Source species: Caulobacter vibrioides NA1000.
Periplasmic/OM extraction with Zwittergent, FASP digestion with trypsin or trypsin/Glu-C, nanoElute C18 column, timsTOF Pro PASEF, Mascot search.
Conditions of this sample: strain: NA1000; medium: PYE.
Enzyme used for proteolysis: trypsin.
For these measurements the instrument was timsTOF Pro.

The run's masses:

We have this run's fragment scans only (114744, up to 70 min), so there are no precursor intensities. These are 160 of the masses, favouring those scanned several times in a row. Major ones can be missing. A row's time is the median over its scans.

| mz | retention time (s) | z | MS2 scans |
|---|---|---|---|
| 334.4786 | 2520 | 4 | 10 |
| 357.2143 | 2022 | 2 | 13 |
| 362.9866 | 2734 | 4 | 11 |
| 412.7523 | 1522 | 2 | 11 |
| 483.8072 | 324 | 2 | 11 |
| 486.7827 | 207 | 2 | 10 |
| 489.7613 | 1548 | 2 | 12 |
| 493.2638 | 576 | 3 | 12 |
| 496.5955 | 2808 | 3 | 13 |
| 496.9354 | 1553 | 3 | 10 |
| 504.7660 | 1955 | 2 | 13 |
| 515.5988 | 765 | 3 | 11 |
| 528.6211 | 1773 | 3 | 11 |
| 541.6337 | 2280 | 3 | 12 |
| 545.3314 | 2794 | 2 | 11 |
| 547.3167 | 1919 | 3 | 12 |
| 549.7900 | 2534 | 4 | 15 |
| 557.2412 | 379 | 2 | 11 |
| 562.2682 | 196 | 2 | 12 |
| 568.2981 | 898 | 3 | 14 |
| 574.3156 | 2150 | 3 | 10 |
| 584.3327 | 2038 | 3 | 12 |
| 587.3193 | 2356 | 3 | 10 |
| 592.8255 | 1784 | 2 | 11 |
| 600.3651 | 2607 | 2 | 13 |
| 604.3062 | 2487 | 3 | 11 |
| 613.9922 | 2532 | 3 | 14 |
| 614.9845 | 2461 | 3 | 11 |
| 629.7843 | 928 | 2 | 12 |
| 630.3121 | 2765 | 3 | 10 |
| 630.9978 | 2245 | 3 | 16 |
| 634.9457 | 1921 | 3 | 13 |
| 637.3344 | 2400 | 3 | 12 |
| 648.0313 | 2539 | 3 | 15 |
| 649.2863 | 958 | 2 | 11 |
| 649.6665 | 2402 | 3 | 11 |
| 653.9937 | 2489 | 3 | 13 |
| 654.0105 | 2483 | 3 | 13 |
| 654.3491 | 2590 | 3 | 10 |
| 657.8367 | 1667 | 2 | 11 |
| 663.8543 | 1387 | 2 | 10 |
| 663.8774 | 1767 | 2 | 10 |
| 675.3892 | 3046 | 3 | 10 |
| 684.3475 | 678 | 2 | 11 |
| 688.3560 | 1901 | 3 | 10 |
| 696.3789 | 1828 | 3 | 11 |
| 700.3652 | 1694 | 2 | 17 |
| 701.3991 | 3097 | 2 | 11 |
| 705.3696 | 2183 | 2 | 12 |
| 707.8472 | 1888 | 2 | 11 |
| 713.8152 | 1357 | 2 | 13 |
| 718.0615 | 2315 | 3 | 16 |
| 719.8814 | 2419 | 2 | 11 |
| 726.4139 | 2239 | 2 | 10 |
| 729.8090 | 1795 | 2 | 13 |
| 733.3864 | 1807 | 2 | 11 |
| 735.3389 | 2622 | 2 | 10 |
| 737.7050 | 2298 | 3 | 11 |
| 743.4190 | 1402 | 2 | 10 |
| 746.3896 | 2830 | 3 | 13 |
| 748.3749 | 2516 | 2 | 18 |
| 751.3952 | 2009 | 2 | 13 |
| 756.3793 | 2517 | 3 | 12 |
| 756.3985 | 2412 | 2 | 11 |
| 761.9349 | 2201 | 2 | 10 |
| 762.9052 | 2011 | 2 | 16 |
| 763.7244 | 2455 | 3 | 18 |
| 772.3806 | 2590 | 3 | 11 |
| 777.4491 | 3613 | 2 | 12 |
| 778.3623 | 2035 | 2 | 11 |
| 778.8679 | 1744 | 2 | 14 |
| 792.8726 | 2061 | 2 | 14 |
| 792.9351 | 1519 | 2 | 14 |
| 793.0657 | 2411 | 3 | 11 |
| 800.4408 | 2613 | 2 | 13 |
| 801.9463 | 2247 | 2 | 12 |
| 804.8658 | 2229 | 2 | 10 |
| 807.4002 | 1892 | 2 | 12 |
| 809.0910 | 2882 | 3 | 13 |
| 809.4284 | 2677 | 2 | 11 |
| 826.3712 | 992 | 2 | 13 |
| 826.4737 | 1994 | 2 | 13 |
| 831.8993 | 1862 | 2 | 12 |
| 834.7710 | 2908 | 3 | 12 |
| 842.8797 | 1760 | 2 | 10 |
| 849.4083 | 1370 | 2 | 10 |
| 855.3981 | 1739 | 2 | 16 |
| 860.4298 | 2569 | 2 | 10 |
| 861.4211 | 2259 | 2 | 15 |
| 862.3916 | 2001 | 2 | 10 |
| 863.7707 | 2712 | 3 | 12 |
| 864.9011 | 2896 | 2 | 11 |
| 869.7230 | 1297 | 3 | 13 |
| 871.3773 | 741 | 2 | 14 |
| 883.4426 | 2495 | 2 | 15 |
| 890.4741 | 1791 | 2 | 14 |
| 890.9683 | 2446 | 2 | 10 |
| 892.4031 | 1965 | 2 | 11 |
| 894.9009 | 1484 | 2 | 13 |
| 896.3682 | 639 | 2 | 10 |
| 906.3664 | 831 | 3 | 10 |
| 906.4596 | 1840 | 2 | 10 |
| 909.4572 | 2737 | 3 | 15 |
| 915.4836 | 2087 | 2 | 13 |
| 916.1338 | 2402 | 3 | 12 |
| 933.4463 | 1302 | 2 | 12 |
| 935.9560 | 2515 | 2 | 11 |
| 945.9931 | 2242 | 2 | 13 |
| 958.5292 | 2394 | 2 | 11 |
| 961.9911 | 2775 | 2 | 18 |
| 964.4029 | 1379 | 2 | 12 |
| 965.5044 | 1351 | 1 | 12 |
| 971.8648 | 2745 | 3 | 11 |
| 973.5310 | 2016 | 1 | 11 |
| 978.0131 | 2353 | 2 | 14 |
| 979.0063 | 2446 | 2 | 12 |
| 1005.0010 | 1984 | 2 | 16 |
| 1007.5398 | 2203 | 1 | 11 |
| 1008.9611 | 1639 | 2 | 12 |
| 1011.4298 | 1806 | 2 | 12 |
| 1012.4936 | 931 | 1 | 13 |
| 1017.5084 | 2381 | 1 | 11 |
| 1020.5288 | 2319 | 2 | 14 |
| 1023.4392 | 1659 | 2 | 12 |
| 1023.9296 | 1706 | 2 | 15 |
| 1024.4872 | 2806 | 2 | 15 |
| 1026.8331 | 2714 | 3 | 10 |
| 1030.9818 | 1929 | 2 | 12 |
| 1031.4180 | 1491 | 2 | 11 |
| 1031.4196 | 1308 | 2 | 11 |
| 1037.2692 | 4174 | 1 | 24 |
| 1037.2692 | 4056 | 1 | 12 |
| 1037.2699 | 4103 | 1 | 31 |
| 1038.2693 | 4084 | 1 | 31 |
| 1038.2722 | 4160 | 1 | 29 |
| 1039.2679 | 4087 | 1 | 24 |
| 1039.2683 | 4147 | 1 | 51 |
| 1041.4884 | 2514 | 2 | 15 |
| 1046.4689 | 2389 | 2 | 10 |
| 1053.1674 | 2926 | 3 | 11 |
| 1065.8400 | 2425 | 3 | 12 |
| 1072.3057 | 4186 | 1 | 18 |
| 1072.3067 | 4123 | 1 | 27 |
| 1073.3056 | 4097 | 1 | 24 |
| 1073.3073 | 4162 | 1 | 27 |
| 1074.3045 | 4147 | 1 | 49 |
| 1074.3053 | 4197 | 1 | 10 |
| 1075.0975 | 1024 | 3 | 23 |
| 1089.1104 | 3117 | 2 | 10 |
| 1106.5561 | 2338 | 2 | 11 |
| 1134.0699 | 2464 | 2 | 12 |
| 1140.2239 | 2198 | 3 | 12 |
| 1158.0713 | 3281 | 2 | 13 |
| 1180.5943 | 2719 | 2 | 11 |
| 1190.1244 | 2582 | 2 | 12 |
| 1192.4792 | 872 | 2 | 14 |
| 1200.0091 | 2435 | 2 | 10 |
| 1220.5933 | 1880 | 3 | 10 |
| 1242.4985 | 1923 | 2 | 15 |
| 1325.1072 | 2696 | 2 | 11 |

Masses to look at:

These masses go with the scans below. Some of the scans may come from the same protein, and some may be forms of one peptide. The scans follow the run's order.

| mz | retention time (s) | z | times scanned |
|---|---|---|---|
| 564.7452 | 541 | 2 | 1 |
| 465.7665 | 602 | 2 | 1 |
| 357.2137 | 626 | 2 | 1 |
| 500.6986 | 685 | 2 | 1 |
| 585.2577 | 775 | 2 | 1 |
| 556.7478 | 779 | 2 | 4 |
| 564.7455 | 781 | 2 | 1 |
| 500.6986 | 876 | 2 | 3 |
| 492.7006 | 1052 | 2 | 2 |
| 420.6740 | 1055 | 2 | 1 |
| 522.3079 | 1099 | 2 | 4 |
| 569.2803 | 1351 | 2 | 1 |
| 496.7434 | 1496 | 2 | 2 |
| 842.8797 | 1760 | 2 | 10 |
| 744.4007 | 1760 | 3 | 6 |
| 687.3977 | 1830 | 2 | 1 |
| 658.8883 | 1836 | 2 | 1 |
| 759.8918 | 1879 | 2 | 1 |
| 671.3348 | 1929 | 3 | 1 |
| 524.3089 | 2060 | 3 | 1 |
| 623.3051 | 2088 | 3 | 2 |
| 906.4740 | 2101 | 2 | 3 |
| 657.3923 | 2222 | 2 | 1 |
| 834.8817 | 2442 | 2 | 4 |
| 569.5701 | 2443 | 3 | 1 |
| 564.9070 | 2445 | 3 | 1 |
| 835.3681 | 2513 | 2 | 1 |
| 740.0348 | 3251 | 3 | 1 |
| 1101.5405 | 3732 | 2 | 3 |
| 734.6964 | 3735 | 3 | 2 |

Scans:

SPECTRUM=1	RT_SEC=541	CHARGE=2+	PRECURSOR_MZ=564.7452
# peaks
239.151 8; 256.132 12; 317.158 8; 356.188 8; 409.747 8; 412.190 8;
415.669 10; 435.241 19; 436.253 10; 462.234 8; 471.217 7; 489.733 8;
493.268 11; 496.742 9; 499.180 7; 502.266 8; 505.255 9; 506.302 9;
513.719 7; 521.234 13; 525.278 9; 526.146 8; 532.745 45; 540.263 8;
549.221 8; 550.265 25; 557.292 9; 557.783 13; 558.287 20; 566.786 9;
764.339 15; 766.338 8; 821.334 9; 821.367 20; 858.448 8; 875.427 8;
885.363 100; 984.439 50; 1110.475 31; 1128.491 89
Assignment: SGVGMM(+15.99)DC(+57.02)KK - 55% / SGVGM(+15.99)MDC(+57.02)KK - 40%
Too few site-determining ions to place the modification firmly.
Annotation (best match):
| m/z | ion |
|---|---|
| 435.241 | y3 +C(+57.02)KK |
| 550.265 | y4 +D |
| 885.363 | y7 +GMM(+15.99) |
| 984.439 | y8 +V |
| 521.234 | y9 2+ +G |
| 821.367 | y7-CH4SO |
| 1128.491 | p |

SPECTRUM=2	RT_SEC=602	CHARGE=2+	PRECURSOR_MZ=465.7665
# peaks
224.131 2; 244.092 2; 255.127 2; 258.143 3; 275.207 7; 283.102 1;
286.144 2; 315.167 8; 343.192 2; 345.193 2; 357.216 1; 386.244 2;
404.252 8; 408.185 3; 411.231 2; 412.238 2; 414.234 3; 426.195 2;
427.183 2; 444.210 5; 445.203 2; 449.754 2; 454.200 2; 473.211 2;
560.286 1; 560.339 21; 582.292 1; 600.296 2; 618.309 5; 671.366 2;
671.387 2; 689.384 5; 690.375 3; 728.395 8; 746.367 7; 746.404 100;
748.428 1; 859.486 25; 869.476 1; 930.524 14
Assignment: ALGEGVEKK - 99%
Annotation:
| m/z | ion |
|---|---|
| 275.207 | y2 +KK |
| 404.252 | y3 +E |
| 560.339 | y5 +GV |
| 689.384 | y6 +E |
| 345.193 | y6 2+ |
| 746.404 | y7 +G |
| 859.486 | y8 +L |
| 386.244 | y3-H2O |
| 671.366 | y6-H2O |
| 728.395 | y7-H2O |
| 930.524 | p |
| 244.092 | internal GEG |
| 258.143 | internal EK |
| 414.234 | internal GVEK |

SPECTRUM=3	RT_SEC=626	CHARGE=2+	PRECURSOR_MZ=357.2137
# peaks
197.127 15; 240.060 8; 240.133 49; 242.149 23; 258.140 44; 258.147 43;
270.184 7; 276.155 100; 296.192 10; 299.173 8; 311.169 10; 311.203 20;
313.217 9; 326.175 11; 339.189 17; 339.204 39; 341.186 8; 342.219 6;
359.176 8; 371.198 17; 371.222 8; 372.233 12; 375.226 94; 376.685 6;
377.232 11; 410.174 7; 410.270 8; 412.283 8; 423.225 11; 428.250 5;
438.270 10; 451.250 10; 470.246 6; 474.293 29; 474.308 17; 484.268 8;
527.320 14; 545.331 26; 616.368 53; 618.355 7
Assignment: PAAVVEK - 98%
Annotation:
| m/z | ion |
|---|---|
| 276.155 | y2 +EK |
| 375.226 | y3 +V |
| 474.293 | y4 +V |
| 545.331 | y5 +A |
| 616.368 | y6 +A |
| 240.133 | b3 +PAA |
| 339.204 | b4 +V |
| 438.270 | b5 +V |
| 258.147 | y2-H2O |
| 527.320 | y5-H2O |
| 242.149 | internal AAV |
| 270.184 | internal AVV |

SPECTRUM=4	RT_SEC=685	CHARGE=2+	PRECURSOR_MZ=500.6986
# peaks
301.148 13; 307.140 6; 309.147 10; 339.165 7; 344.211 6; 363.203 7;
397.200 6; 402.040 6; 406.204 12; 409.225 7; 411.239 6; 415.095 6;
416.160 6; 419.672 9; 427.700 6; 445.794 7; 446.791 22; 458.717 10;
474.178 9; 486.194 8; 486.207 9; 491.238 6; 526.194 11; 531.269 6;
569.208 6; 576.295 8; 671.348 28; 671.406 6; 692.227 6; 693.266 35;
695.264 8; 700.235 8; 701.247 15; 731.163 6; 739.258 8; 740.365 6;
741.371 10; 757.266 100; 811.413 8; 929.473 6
Assignment: SGVGMM(+15.99)DC(+57.02)K - 90% / SGVGM(+15.99)MDC(+57.02)K - 5%
Too few site-determining ions to place the modification firmly.
Annotation (best match):
| m/z | ion |
|---|---|
| 307.140 | y2 +C(+57.02)K |
| 569.208 | y4 +M(+15.99)D |
| 700.235 | y5 +M |
| 757.266 | y6 +G |
| 301.148 | b4 |
| 693.266 | y6-CH4SO |
| 739.258 | y6-H2O |
| 419.672 | y7-H2O 2+ |

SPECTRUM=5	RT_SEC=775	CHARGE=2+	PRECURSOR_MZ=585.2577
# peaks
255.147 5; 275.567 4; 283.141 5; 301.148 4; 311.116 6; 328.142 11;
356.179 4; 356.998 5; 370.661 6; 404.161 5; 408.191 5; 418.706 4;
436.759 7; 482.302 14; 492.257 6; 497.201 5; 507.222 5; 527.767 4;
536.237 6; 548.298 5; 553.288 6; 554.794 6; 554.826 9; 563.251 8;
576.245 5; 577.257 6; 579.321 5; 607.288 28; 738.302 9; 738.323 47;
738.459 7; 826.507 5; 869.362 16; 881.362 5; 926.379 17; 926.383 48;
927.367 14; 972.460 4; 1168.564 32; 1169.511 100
Compared with scan 4, the neutral mass is about 169.12 Da heavier. Shared peaks include scan 4's b4. Shifted by that mass: scan 4's y4 to 738.323 (y5 here), y5 to 869.362 (y6 here), y6 to 926.383 (y7 here).
Assignment: SGVGMMDC(+57.02)K(+57.02)K - 70% / none of these - 30%
Annotation:
| m/z | ion |
|---|---|
| 492.257 | y3 +C(+57.02)K(+57.02)K |
| 607.288 | y4 +D |
| 738.323 | y5 +M |
| 869.362 | y6 +M |
| 926.383 | y7 +G |
| 301.148 | b4 |
| 283.141 | b4-H2O |
| 576.245 | p-H2O 2+ |
| 1169.511 | p |

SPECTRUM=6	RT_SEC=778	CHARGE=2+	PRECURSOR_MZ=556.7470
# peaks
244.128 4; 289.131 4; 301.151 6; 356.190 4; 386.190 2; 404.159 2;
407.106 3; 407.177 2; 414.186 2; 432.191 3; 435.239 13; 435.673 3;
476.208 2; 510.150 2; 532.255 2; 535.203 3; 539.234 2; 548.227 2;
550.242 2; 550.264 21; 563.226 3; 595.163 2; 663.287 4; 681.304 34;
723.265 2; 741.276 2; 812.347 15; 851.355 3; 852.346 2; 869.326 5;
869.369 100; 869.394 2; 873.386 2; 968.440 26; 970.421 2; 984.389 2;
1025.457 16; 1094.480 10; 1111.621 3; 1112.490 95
Against scan 4, this peptide measures about 112.10 Da heavier. The peaks in common include that scan's b4. Moved by the same mass: scan 4's y4 to 681.304 (y5 here), y5 to 812.347 (y6 here), y6 to 869.369 (y7 here).
Assignment: SGVGMMDC(+57.02)KK - 99%
Annotation:
| m/z | ion |
|---|---|
| 435.239 | y3 +C(+57.02)KK |
| 550.264 | y4 +D |
| 681.304 | y5 +M |
| 812.347 | y6 +M |
| 869.369 | y7 +G |
| 968.440 | y8 +V |
| 1025.457 | y9 +G |
| 244.128 | b3 +SGV |
| 301.151 | b4 +G |
| 432.191 | b5 +M |
| 563.226 | b6 +M |
| 532.255 | y4-H2O |
| 663.287 | y5-H2O |
| 851.355 | y7-H2O |
| 852.346 | y7-NH3 |
| 476.208 | y8-NH3 2+ |
| 414.186 | b5-H2O |
| 1112.490 | p |
| 289.131 | internal C(+57.02)K |
| 404.159 | internal DC(+57.02)K |
| 407.106 | internal MDC(+57.02) |
| 535.203 | internal MDC(+57.02)K |

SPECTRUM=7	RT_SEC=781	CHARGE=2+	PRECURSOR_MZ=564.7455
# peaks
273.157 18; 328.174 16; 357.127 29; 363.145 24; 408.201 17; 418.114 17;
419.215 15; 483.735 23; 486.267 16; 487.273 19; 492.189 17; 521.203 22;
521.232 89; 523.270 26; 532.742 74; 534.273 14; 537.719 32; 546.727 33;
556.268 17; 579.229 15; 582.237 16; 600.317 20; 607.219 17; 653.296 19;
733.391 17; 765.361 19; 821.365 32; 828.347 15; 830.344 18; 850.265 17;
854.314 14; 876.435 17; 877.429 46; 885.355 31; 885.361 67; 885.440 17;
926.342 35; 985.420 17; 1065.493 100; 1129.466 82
Relative to scan 6, the neutral mass is about 16.00 Da heavier. Moved by the same mass: that scan's b6 to 579.229, y6 to 828.347, y7 to 885.361.
Assignment: SGVGMM(+15.99)DC(+57.02)KK - 65% / SGVGM(+15.99)MDC(+57.02)KK - 25%
Too few site-determining ions to place the modification firmly.
Annotation (best match):
| m/z | ion |
|---|---|
| 828.347 | y6 |
| 885.361 | y7 +G |
| 521.232 | y9 2+ +GV |
| 579.229 | b6 |
| 821.365 | y7-CH4SO |

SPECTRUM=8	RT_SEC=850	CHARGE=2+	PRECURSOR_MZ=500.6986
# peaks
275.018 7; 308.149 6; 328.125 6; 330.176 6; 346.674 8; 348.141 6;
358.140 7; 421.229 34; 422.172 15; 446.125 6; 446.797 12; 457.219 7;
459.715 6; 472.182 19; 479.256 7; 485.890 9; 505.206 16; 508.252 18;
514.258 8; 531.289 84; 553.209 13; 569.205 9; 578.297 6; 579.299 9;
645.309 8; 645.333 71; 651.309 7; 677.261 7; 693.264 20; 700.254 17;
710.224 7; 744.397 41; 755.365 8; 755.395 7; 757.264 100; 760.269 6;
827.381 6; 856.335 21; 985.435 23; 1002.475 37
Relative to scan 6, this peptide measures about 112.10 Da lighter. Shifted by that mass: that scan's y5 to 569.205 (y4 here), y6 to 700.254 (y5 here), y7 to 757.264 (y6 here), y8 to 856.335 (y7 here).
Assignment: SGVGMM(+15.99)DC(+57.02)K - 50% / SGVGM(+15.99)MDC(+57.02)K - 50%
Too few site-determining ions to place the modification firmly.
Annotation (best match):
| m/z | ion |
|---|---|
| 422.172 | y3 +DC(+57.02)K |
| 569.205 | y4 +M(+15.99) |
| 700.254 | y5 +M |
| 757.264 | y6 +G |
| 856.335 | y7 +V |
| 505.206 | y4-CH4SO |
| 693.264 | y6-CH4SO |

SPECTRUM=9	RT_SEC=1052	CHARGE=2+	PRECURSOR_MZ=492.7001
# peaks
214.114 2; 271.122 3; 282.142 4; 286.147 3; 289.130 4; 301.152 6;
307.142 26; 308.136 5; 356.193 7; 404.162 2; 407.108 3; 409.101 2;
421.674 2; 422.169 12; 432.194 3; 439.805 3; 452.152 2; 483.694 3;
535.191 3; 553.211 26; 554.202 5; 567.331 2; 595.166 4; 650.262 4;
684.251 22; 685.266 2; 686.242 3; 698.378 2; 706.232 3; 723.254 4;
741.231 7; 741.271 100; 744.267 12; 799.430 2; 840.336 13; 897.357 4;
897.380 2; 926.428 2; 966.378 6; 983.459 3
Compared with scan 4, the neutral mass is about 16.00 Da lighter. Recurring here: that scan's b4 and y2. Moved by the same mass: scan 4's y4 to 553.211, y5 to 684.251, y6 to 741.271.
Assignment: SGVGMMDC(+57.02)K - 99%
Annotation:
| m/z | ion |
|---|---|
| 307.142 | y2 +C(+57.02)K |
| 422.169 | y3 +D |
| 553.211 | y4 +M |
| 684.251 | y5 +M |
| 741.271 | y6 +G |
| 840.336 | y7 +V |
| 897.357 | y8 +G |
| 301.152 | b4 |
| 432.194 | b5 +M |
| 289.130 | y2-H2O |
| 404.162 | y3-H2O |
| 535.191 | y4-H2O |
| 723.254 | y6-H2O |
| 483.694 | p-H2O 2+ |
| 407.108 | internal MDC(+57.02) |

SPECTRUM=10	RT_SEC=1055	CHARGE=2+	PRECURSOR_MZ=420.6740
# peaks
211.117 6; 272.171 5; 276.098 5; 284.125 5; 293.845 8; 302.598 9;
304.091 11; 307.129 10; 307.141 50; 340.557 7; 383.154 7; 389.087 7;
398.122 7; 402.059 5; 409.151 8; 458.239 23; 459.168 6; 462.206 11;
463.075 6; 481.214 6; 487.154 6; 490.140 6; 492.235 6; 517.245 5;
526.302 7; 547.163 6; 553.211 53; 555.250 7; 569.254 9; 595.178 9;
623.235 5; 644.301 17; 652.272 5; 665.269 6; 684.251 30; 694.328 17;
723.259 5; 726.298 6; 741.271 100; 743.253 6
Relative to scan 9, this peptide measures about 144.05 Da lighter. The peaks in common include that scan's y2, y4, y5 and y6.
Assignment: VGMMDC(+57.02)K - 95%
Annotation:
| m/z | ion |
|---|---|
| 307.141 | y2 +C(+57.02)K |
| 553.211 | y4 +MD |
| 684.251 | y5 +M |
| 741.271 | y6 +G |
| 723.259 | y6-H2O |

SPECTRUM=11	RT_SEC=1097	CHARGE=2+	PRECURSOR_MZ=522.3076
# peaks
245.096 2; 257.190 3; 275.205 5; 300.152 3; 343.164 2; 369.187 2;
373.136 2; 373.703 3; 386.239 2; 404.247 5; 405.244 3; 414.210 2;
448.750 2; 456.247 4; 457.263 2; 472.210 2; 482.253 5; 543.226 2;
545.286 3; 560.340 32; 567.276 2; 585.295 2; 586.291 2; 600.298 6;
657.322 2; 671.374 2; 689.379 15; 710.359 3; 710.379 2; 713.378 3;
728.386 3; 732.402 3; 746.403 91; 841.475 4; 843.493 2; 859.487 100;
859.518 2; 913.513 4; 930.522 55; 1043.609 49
Compared with scan 2, this peptide measures about 113.08 Da heavier. Shared peaks include that scan's y2, y3, y5, y6, y7 and y8.
Assignment: LALGEGVEKK - 99%
Annotation:
| m/z | ion |
|---|---|
| 275.205 | y2 +KK |
| 404.247 | y3 +E |
| 560.340 | y5 +GV |
| 689.379 | y6 +E |
| 746.403 | y7 +G |
| 373.703 | y7 2+ |
| 859.487 | y8 +L |
| 930.522 | y9 +A |
| 386.239 | y3-H2O |
| 671.374 | y6-H2O |
| 728.386 | y7-H2O |
| 841.475 | y8-H2O |
| 913.513 | y9-NH3 |
| 1043.609 | p |
| 300.152 | internal LGE |

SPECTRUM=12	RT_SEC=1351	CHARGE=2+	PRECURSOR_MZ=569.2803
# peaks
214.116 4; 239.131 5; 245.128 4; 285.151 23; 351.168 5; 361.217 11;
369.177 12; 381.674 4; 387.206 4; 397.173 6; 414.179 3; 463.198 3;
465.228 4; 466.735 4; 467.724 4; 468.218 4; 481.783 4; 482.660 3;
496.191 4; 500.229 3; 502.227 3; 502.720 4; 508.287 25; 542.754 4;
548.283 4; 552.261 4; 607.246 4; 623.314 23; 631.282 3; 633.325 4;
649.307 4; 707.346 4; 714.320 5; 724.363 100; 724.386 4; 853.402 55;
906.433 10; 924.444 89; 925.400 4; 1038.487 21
Assignment: VNAETDFVSR - 99%
Annotation:
| m/z | ion |
|---|---|
| 361.217 | y3 +VSR |
| 508.287 | y4 +F |
| 623.314 | y5 +D |
| 724.363 | y6 +T |
| 853.402 | y7 +E |
| 924.444 | y8 +A |
| 1038.487 | y9 +N |
| 214.116 | b2 +VN |
| 285.151 | b3 +A |
| 245.128 | y2-NH3 |
| 707.346 | y6-NH3 |
| 906.433 | y8-H2O |
| 397.173 | b4-NH3 |

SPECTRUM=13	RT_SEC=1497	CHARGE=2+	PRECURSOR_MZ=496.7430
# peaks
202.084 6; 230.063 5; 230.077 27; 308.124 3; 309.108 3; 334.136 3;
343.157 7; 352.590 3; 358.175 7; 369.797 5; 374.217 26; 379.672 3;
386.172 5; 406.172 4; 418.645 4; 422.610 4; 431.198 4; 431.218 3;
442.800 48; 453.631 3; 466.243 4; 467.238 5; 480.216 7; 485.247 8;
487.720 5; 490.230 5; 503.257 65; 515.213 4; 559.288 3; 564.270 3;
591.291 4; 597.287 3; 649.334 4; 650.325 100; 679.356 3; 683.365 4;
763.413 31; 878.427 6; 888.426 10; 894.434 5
Assignment: NDLFQ(+0.98)GAAR - 99%
Annotation:
| m/z | ion |
|---|---|
| 374.217 | y4 |
| 503.257 | y5 +Q(+0.98) |
| 650.325 | y6 +F |
| 763.413 | y7 +L |
| 878.427 | y8 +D |
| 230.077 | b2 +ND |
| 343.157 | b3 +L |
| 490.230 | b4 +F |
| 202.084 | a2 |

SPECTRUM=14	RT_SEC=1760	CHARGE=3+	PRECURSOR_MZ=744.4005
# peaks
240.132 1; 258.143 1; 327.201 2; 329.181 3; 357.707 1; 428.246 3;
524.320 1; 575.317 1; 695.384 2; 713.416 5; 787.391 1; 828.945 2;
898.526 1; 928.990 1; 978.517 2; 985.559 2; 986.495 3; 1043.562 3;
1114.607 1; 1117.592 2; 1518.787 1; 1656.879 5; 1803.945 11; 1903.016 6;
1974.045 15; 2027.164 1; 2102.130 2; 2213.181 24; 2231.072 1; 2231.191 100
Assignment: EKAVFTEQALESGKPAAVVEK - 99%
Annotation:
| m/z | ion |
|---|---|
| 713.416 | y7 |
| 898.526 | y9 +GK |
| 985.559 | y10 +S |
| 1114.607 | y11 +E |
| 1656.879 | y16 |
| 828.945 | y16 2+ |
| 1803.945 | y17 +F |
| 1903.016 | y18 +V |
| 1974.045 | y19 +A |
| 2102.130 | y20 +K |
| 258.143 | b2 +EK |
| 329.181 | b3 +A |
| 428.246 | b4 +V |
| 575.317 | b5 +F |
| 1117.592 | b10 |
| 1518.787 | b14 |
| 928.990 | b18 2+ |
| 978.517 | b19 2+ +V |
| 240.132 | b2-H2O |
| 787.391 | b7-H2O |
| 986.495 | b9-H2O |
| 2231.191 | p |

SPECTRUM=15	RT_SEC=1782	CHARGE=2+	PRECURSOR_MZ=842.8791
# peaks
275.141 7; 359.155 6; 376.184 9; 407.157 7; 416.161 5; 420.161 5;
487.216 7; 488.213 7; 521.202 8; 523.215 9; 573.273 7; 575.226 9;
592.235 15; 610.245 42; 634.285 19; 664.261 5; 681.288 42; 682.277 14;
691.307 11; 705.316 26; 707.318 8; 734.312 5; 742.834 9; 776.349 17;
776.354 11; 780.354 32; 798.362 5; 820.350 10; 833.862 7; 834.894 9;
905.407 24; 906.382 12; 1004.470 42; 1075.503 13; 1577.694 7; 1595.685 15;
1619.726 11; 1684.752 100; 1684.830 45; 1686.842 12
Assignment: KQDDFAAEVASM(+15.99)TGQA - 99%
Annotation:
| m/z | ion |
|---|---|
| 376.184 | y4 |
| 523.215 | y5 +M(+15.99) |
| 610.245 | y6 +S |
| 681.288 | y7 +A |
| 780.354 | y8 +V |
| 487.216 | b4 |
| 634.285 | b5 +F |
| 705.316 | b6 +A |
| 776.354 | b7 +A |
| 905.407 | b8 +E |
| 1004.470 | b9 +V |
| 1075.503 | b10 +A |
| 734.312 | b14 2+ |
| 1595.685 | b15 +Q |
| 798.362 | b15 2+ |
| 359.155 | y4-NH3 |
| 592.235 | y6-H2O |
| 664.261 | y7-NH3 |
| 1577.694 | b15-H2O |
| 833.862 | p-H2O 2+ |
| 1684.752 | p |
| 407.157 | internal ASM(+15.99)T |

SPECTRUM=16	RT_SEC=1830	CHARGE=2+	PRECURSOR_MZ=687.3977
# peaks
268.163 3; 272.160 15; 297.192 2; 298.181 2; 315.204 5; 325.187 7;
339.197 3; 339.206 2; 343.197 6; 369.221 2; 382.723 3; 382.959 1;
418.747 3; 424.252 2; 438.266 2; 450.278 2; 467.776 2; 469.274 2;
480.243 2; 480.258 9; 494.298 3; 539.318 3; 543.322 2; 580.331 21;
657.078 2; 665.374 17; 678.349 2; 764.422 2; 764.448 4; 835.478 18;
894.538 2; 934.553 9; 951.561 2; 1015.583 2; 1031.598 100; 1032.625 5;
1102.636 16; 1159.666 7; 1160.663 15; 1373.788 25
Assignment: TLGAPVAVK(+57.02)GFTR - 90%
Annotation:
| m/z | ion |
|---|---|
| 480.258 | y4 |
| 665.374 | y5 +K(+57.02) |
| 382.723 | y6 2+ +V |
| 835.478 | y7 +A |
| 934.553 | y8 +V |
| 467.776 | y8 2+ |
| 1031.598 | y9 +P |
| 1102.636 | y10 +A |
| 1159.666 | y11 +G |
| 580.331 | y11 2+ |
| 272.160 | b3 +TLG |
| 343.197 | b4 +A |
| 539.318 | b6 +PV |
| 894.538 | b9 +AVK(+57.02) |
| 951.561 | b10 +G |
| 325.187 | b4-H2O |
| 315.204 | a4 |
| 1373.788 | p |
| 268.163 | internal APV |

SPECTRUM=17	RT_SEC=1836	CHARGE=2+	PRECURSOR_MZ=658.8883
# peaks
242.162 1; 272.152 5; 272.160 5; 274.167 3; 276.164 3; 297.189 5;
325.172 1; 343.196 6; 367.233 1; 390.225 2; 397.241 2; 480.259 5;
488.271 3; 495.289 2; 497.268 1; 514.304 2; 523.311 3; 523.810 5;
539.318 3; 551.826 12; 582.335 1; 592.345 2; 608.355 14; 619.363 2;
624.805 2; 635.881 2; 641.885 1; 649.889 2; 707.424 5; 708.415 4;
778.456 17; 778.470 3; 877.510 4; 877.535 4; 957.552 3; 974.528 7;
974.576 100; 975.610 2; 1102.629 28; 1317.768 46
Compared with scan 16, the neutral mass is about 57.02 Da lighter. The peaks in common include that scan's b3, b4, b6 and y4. Moved by the same mass: that scan's y5 to 608.355, y7 to 778.456, y8 to 877.535, y9 to 974.576, y11 to 1102.629.
Assignment: TLGAPVAVKGFTR - 99%
Annotation:
| m/z | ion |
|---|---|
| 276.164 | y2 +TR |
| 480.259 | y4 +GF |
| 608.355 | y5 +K |
| 707.424 | y6 +V |
| 778.456 | y7 +A |
| 877.535 | y8 +V |
| 974.576 | y9 +P |
| 523.311 | y10 2+ +A |
| 1102.629 | y11 +G |
| 551.826 | y11 2+ |
| 272.160 | b3 +TLG |
| 343.196 | b4 +A |
| 539.318 | b6 +PV |
| 957.552 | y9-NH3 |
| 514.304 | y10-H2O 2+ |
| 592.345 | b7-H2O |
| 877.510 | b10-NH3 |
| 649.889 | p-H2O 2+ |
| 367.233 | internal PVAV |

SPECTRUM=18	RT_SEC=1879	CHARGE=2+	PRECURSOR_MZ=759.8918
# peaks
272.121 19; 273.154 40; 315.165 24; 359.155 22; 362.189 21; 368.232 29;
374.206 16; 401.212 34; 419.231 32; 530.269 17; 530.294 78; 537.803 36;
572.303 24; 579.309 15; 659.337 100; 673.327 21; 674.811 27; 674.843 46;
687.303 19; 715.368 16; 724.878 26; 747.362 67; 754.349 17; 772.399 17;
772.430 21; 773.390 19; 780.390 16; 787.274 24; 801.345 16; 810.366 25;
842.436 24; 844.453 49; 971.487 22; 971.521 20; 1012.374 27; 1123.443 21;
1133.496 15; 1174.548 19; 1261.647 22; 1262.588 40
Assignment: AVFTEQALESGKPAA - 99%
Annotation:
| m/z | ion |
|---|---|
| 530.294 | y6 |
| 659.337 | y7 +E |
| 772.430 | y8 +L |
| 971.521 | y10 +QA |
| 674.843 | y13 2+ +FTE |
| 419.231 | b4 |
| 747.362 | b7 +EQA |
| 1261.647 | b12 |
| 715.368 | b14 2+ +PA |
| 368.232 | y4-H2O |
| 401.212 | b4-H2O |
| 530.269 | b5-H2O |
| 842.436 | b8-H2O |
| 971.487 | b9-H2O |
| 273.154 | internal SGK |
| 359.155 | internal TEQ |

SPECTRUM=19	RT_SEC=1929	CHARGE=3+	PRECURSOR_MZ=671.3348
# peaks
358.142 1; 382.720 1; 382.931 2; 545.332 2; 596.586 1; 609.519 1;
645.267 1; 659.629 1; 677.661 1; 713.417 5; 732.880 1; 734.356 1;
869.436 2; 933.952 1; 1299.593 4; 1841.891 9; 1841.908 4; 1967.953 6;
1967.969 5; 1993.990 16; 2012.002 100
Assignment: AVFTEQALESGKPAAVVEK with a calcium ion in place of two protons (+37.947 Da) (unlocalised) - 40% / none of these - 60%
Annotation:
| m/z | ion |
|---|---|
| 545.332 | y5 |
| 713.417 | y7 +PA |
| 732.880 | y14 2+ |
| 1841.891 | y17 +FTE |
| 1299.593 | b12 |
| 734.356 | b14 2+ +PA |
| 2012.002 | p |

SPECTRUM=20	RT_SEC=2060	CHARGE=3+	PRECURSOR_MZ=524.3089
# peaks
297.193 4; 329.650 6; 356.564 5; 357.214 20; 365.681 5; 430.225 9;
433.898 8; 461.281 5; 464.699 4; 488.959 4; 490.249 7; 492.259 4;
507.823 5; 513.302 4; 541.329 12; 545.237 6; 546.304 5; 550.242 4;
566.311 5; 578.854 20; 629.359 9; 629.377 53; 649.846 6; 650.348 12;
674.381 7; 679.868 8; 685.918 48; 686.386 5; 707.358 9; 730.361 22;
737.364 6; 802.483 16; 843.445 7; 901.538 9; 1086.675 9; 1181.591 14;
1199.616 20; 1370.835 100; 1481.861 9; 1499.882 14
Assignment: AEITAALVKELREK - 99%
Annotation:
| m/z | ion |
|---|---|
| 674.381 | y5 |
| 802.483 | y6 +K |
| 901.538 | y7 +V |
| 507.823 | y8 2+ +L |
| 578.854 | y10 2+ +AA |
| 629.377 | y11 2+ +T |
| 1370.835 | y12 +I |
| 685.918 | y12 2+ |
| 1499.882 | y13 +E |
| 1481.861 | y13-H2O |
| 357.214 | internal VKE |

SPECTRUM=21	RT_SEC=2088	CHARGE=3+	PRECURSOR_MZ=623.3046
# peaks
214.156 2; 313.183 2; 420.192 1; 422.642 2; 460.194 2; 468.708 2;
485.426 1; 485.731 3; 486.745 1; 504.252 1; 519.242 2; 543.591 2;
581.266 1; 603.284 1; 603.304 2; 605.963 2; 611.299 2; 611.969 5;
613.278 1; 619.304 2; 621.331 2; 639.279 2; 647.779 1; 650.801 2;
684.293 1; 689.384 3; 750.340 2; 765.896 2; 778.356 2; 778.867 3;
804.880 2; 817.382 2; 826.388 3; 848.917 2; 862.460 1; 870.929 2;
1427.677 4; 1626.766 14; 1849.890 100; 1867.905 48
Assignment: QIAGAALGTDGSVDAITAAK and a calcium ion in place of two protons (+37.947 Da), position not fixed by the fragments - 35% / none of these - 65%
Annotation:
| m/z | ion |
|---|---|
| 826.388 | y8 |
| 485.731 | y10 2+ +GS |
| 1427.677 | y15 |
| 778.356 | y17 2+ +GA |
| 519.242 | y17 3+ |
| 1626.766 | y18 +A |
| 313.183 | b3 +QIA |
| 613.278 | y13-H2O 2+ |
| 804.880 | y18-H2O 2+ |
| 214.156 | a2 |
| 1867.905 | p |

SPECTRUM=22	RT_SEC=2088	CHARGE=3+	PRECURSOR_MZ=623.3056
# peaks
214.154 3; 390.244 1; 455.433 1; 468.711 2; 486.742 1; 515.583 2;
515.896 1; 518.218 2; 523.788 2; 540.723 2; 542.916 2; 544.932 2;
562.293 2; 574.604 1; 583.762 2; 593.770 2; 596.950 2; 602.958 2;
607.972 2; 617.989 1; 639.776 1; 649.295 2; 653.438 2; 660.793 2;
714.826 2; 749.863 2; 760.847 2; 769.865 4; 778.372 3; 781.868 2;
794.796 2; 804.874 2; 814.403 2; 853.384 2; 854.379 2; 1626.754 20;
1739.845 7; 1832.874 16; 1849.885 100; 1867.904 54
Assignment: QIAGAALGTDGSVDAITAAK, carrying a calcium ion in place of two protons (+37.947 Da) at an undetermined site - 40% / none of these - 60%
Annotation:
| m/z | ion |
|---|---|
| 390.244 | y4 |
| 593.770 | y12 2+ |
| 749.863 | y16 2+ |
| 778.372 | y17 2+ +G |
| 1626.754 | y18 +A |
| 1739.845 | y19 +I |
| 769.865 | y17-NH3 2+ |
| 804.874 | y18-H2O 2+ |
| 214.154 | a2 |

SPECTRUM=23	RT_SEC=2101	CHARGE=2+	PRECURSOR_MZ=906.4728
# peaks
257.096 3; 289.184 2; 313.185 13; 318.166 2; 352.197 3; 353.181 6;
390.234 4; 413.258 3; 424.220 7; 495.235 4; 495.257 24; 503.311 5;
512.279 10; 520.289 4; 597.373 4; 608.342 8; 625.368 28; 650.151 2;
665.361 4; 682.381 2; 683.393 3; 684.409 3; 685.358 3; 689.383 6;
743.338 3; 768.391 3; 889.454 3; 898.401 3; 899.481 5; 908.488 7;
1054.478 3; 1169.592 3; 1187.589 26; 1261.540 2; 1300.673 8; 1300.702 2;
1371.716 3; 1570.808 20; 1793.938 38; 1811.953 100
Assignment: QIAGAALGT(-18.01)DGSVDAITAAK - 35% / QIAGAALGTD(-18.01)GSVDAITAAK - 25% / QIAGAALGTDGS(-18.01)VDAITAAK - 25%
Too few site-determining ions to place the modification firmly.
Annotation (best match):
| m/z | ion |
|---|---|
| 289.184 | y3 +AAK |
| 390.234 | y4 +T |
| 503.311 | y5 +I |
| 689.383 | y7 +DA |
| 1187.589 | y13 |
| 1300.673 | y14 +L |
| 1371.716 | y15 +A |
| 1570.808 | y18 +AGA |
| 313.185 | b3 +QIA |
| 512.279 | b6 +GAA |
| 625.368 | b7 +L |
| 682.381 | b8 +G |
| 1169.592 | y13-H2O |
| 352.197 | b4-H2O |
| 353.181 | b4-NH3 |
| 424.220 | b5-NH3 |
| 495.257 | b6-NH3 |
| 608.342 | b7-NH3 |
| 665.361 | b8-NH3 |
| 597.373 | a7 |
| 1811.953 | p |

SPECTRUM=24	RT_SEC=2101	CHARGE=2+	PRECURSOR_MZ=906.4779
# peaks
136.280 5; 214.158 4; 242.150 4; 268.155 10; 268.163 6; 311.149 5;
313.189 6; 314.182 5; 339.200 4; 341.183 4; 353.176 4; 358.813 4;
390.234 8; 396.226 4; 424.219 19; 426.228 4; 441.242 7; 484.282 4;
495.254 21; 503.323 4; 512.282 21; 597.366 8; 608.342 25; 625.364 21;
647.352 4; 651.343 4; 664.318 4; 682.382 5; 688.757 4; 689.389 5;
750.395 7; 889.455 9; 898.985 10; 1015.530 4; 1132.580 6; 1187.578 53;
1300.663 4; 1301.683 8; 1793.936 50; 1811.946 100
Assignment: QIAGAALGT(-18.01)DGSVDAITAAK - 15% / QIAGAALGTD(-18.01)GSVDAITAAK - 10% / QIAGAALGTDGS(-18.01)VDAITAAK - 10% / none of these - 65%
Too few site-determining ions to place the modification firmly.
Annotation (best match):
| m/z | ion |
|---|---|
| 390.234 | y4 |
| 503.323 | y5 +I |
| 689.389 | y7 +DA |
| 1187.578 | y13 |
| 1300.663 | y14 +L |
| 750.395 | y17 2+ +GAA |
| 242.150 | b2 +QI |
| 313.189 | b3 +A |
| 441.242 | b5 +GA |
| 512.282 | b6 +A |
| 625.364 | b7 +L |
| 682.382 | b8 +G |
| 353.176 | b4-NH3 |
| 424.219 | b5-NH3 |
| 495.254 | b6-NH3 |
| 608.342 | b7-NH3 |
| 214.158 | a2 |
| 597.366 | a7 |
| 1811.946 | p |

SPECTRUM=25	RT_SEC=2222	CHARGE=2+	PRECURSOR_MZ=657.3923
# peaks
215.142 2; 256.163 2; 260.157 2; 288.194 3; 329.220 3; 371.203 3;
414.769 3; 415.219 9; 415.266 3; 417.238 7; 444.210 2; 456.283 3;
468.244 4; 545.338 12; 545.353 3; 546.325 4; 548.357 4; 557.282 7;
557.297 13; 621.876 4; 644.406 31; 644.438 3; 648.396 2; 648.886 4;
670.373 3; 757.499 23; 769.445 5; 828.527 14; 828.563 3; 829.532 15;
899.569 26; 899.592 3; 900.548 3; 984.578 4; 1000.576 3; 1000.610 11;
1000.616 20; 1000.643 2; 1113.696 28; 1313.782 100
Compared with scan 20, the neutral mass is about 257.13 Da lighter. Shifted by that mass: that scan's y5 to 417.238 (y3 here), y6 to 545.338 (y4 here), y7 to 644.406 (y5 here), y12 to 1113.696 (y10 here).
Assignment: AEITAALVKELR - 99%
Annotation:
| m/z | ion |
|---|---|
| 417.238 | y3 +ELR |
| 545.338 | y4 +K |
| 644.406 | y5 +V |
| 757.499 | y6 +L |
| 828.527 | y7 +A |
| 414.769 | y7 2+ |
| 899.569 | y8 +A |
| 1000.616 | y9 +T |
| 1113.696 | y10 +I |
| 621.876 | y11 2+ +E |
| 415.219 | b4 |
| 557.297 | b6 +AA |
| 670.373 | b7 +L |
| 769.445 | b8 +V |
| 548.357 | y10-H2O 2+ |
| 468.244 | b5-H2O |
| 648.396 | p-H2O 2+ |
| 648.886 | p-NH3 2+ |
| 1313.782 | p |
| 829.532 | y7 isotope |

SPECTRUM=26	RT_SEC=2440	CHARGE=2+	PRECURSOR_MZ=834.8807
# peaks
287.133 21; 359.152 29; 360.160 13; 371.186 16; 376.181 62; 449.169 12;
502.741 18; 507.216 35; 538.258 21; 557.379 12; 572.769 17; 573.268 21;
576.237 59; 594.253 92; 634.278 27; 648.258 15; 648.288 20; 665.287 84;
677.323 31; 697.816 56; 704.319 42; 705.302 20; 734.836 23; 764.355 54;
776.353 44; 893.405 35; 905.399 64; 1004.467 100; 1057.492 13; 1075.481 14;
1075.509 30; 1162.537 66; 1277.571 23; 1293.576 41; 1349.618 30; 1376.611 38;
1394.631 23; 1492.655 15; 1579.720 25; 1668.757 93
Relative to scan 15, this peptide measures about 16.00 Da lighter. Recurring here: scan 15's b5, b7, b8, b9, b10 and y4. Shifted by that mass: that scan's b15 to 1579.720, y5 to 507.216, y6 to 594.253, y7 to 665.287, y8 to 764.355.
Assignment: KQDDFAAEVASMTGQA - 99%
Annotation:
| m/z | ion |
|---|---|
| 376.181 | y4 |
| 507.216 | y5 +M |
| 594.253 | y6 +S |
| 665.287 | y7 +A |
| 764.355 | y8 +V |
| 893.405 | y9 +E |
| 634.278 | b5 |
| 776.353 | b7 +AA |
| 905.399 | b8 +E |
| 1004.467 | b9 +V |
| 502.741 | b9 2+ |
| 1075.509 | b10 +A |
| 538.258 | b10 2+ |
| 1162.537 | b11 +S |
| 1293.576 | b12 +M |
| 1394.631 | b13 +T |
| 697.816 | b13 2+ |
| 1579.720 | b15 +GQ |
| 359.152 | y4-NH3 |
| 576.237 | y6-H2O |
| 648.258 | y7-NH3 |
| 1057.492 | b10-H2O |
| 572.769 | b11-H2O 2+ |
| 573.268 | b11-NH3 2+ |
| 1376.611 | b13-H2O |
| 1668.757 | p |
| 287.133 | internal TGQ |
| 449.169 | internal DDFA |

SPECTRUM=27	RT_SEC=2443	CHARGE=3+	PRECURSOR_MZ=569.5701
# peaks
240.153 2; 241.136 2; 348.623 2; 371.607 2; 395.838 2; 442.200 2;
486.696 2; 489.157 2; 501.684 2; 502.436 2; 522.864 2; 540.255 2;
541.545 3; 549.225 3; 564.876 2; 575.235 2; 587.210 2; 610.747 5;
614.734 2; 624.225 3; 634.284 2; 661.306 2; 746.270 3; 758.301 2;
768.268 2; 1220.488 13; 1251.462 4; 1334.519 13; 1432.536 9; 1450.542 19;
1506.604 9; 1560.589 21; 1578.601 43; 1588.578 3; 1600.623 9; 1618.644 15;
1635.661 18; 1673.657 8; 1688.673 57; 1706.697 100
Assignment: KQDDFAAEVASMTGQA and a calcium ion in place of two protons (+37.947 Da), position not fixed by the fragments - 30% / none of these - 70%
Annotation:
| m/z | ion |
|---|---|
| 1220.488 | y12 |
| 1450.542 | y14 +DD |
| 1578.601 | y15 +Q |
| 634.284 | b5 |
| 1432.536 | y14-H2O |
| 1560.589 | y15-H2O |
| 1600.623 | b15-NH3 |
| 1706.697 | p |

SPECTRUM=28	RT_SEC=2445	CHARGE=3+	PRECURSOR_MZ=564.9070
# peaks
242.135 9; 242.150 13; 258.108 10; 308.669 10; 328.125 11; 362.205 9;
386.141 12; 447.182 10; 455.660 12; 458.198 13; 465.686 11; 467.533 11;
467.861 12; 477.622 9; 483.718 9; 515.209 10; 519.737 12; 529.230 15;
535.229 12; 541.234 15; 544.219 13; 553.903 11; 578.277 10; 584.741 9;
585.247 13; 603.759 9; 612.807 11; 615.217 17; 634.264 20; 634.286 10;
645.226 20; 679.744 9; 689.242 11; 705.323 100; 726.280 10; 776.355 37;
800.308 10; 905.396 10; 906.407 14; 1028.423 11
Assignment: KQDDFAAEVASMTGQA with an aluminium ion in place of three protons (+23.958 Da) (unlocalised) - 40% / none of these - 60%
Annotation:
| m/z | ion |
|---|---|
| 634.286 | b5 |
| 705.323 | b6 +A |
| 776.355 | b7 +A |
| 1028.423 | b9 +E(+23.96)V |
| 258.108 | y3-NH3 |
| 541.234 | b10-H2O 2+ |
| 584.741 | b11-H2O 2+ |
| 585.247 | b11-NH3 2+ |

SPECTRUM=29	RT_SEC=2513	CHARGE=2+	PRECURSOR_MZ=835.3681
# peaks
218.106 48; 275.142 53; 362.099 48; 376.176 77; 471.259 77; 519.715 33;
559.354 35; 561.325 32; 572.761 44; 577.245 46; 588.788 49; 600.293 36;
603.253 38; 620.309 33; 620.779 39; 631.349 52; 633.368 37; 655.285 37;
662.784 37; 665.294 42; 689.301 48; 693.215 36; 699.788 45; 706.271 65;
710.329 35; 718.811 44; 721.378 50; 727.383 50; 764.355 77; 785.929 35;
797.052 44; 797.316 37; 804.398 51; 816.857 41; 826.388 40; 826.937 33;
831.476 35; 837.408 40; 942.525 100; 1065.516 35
Assignment: no peptide assigned

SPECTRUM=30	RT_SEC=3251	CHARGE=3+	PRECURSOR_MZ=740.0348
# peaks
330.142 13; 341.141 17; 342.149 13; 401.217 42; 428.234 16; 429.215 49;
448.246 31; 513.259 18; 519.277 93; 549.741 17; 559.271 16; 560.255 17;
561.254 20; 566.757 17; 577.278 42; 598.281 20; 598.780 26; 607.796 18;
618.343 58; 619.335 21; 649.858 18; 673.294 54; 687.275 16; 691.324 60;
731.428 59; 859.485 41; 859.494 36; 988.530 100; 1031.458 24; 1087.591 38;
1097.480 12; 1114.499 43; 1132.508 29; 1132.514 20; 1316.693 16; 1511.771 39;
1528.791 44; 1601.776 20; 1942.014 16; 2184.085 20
Assignment: (-17.03)-QAFVM(+15.99)NPDQTVEQLVAETAK - 90%
Annotation:
| m/z | ion |
|---|---|
| 448.246 | y4 |
| 519.277 | y5 +A |
| 618.343 | y6 +V |
| 731.428 | y7 +L |
| 859.485 | y8 +Q |
| 988.530 | y9 +E |
| 1087.591 | y10 +V |
| 1316.693 | y12 +QT |
| 1528.791 | y14 +PD |
| 330.142 | b3 +(-17.03)-QAF |
| 429.215 | b4 +V |
| 649.858 | y12-H2O 2+ |
| 1511.771 | y14-NH3 |
| 401.217 | a4 |

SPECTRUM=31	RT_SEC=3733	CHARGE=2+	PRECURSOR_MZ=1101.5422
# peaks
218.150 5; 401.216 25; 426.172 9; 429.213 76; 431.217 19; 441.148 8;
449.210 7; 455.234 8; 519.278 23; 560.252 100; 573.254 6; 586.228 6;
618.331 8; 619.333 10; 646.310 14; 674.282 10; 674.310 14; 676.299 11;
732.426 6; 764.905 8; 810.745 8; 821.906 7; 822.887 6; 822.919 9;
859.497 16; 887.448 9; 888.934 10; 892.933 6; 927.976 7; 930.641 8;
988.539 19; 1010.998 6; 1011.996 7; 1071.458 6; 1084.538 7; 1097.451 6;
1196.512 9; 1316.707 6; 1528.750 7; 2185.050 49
Compared with scan 30, the neutral mass is about 16.01 Da lighter. Shared peaks include that scan's b4, y5, y8, y9 and y12.
Assignment: (-17.03)-QAFVMNPDQTVEQLVAETAK - 90%
Annotation:
| m/z | ion |
|---|---|
| 218.150 | y2 +AK |
| 519.278 | y5 +AET |
| 859.497 | y8 +QLV |
| 988.539 | y9 +E |
| 1316.707 | y12 +QTV |
| 764.905 | y14 2+ +PD |
| 821.906 | y15 2+ +N |
| 887.448 | y16 2+ +M |
| 429.213 | b4 |
| 560.252 | b5 +M |
| 431.217 | y4-NH3 |
| 927.976 | y17-H2O 2+ |
| 1097.451 | b10-H2O |
| 401.216 | a4 |

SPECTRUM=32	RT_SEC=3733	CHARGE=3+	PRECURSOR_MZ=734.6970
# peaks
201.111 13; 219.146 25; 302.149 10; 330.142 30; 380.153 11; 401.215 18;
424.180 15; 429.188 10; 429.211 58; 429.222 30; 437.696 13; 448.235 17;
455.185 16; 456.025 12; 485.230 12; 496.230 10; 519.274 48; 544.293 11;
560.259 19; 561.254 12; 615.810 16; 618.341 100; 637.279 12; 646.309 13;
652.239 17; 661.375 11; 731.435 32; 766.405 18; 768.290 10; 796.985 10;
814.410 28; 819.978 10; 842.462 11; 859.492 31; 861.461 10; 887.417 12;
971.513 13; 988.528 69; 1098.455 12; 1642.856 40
The same neutral mass as scan 31, at another charge and at about the same time. The peaks in common include that scan's b4, b5, y5, y8 and y9.
Assignment: (-17.03)-QAFVMNPDQTVEQLVAETAK - 99%
Annotation:
| m/z | ion |
|---|---|
| 448.235 | y4 |
| 519.274 | y5 +A |
| 618.341 | y6 +V |
| 731.435 | y7 +L |
| 859.492 | y8 +Q |
| 988.528 | y9 +E |
| 544.293 | y10 2+ +V |
| 1642.856 | y15 |
| 330.142 | b3 +(-17.03)-QAF |
| 429.211 | b4 +V |
| 560.259 | b5 +M |
| 842.462 | y8-NH3 |
| 971.513 | y9-NH3 |
| 1098.455 | b10-NH3 |
| 302.149 | a3 |
| 401.215 | a4 |
| 455.185 | internal NPDQ |

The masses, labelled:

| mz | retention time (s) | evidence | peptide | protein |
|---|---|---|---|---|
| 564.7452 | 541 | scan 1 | SGVGMM(+15.99)DC(+57.02)KK (site uncertain) | tsf |
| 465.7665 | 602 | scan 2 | ALGEGVEKK | tsf |
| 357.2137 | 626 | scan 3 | PAAVVEK | tsf |
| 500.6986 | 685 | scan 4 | SGVGMM(+15.99)DC(+57.02)K (site uncertain) | tsf |
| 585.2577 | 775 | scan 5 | SGVGMMDC(+57.02)K(+57.02)K (uncertain) | tsf, if the peptide is right |
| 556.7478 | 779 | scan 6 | SGVGMMDC(+57.02)KK | tsf |
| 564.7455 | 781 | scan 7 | SGVGMM(+15.99)DC(+57.02)KK (site uncertain) | tsf |
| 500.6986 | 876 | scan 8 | SGVGMM(+15.99)DC(+57.02)K (site uncertain) | tsf |
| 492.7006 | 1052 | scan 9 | SGVGMMDC(+57.02)K | tsf |
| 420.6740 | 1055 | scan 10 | VGMMDC(+57.02)K | tsf |
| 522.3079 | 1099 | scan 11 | LALGEGVEKK | tsf |
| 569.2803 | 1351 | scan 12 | VNAETDFVSR | tsf |
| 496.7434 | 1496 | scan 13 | NDLFQ(+0.98)GAAR | tsf |
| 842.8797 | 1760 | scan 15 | KQDDFAAEVASM(+15.99)TGQA | tsf |
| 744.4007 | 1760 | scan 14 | EKAVFTEQALESGKPAAVVEK | tsf |
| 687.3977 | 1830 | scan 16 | TLGAPVAVK(+57.02)GFTR | tsf |
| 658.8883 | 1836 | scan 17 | TLGAPVAVKGFTR | tsf |
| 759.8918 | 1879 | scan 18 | AVFTEQALESGKPAA | tsf |
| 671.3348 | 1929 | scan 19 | AVFTEQALESGKPAAVVEK, carrying a calcium ion in place of two protons (+37.947 Da) at an undetermined site (only a guess) | tsf, if the peptide is right |
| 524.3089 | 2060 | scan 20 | AEITAALVKELREK | tsf |
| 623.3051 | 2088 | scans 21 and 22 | QIAGAALGTDGSVDAITAAK + a calcium ion in place of two protons (+37.947 Da) (site open) (only a guess) | tsf, if the peptide is right |
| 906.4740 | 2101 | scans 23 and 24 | QIAGAALGT(-18.01)DGSVDAITAAK (site uncertain) | tsf |
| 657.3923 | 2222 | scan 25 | AEITAALVKELR | tsf |
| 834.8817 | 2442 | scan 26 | KQDDFAAEVASMTGQA | tsf |
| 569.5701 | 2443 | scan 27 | KQDDFAAEVASMTGQA plus a calcium ion in place of two protons (+37.947 Da), site not determined (only a guess) | tsf, if the peptide is right |
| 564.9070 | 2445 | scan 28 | KQDDFAAEVASMTGQA, carrying an aluminium ion in place of three protons (+23.958 Da) at an undetermined site (only a guess) | tsf, if the peptide is right |
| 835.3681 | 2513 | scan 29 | unknown | - |
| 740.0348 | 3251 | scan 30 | (-17.03)-QAFVM(+15.99)NPDQTVEQLVAETAK | tsf |
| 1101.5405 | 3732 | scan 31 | (-17.03)-QAFVMNPDQTVEQLVAETAK | tsf |
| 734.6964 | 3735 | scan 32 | (-17.03)-QAFVMNPDQTVEQLVAETAK | tsf |

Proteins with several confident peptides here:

- Scans 1, 2, 3, 4, 6, 7, 8, 9, 10, 11, 12, 13, 14, 15, 16, 17, 18, 20, 23, 25, 26, 30, 31 and 32: 16 peptides of Elongation factor Ts (tsf, B8GWS2). These scans cover residues 2-25, 80-118, 217-237 and 255-312 of its 312 residues. Scans 5, 19, 21, 22, 24, 27 and 28 may belong here too.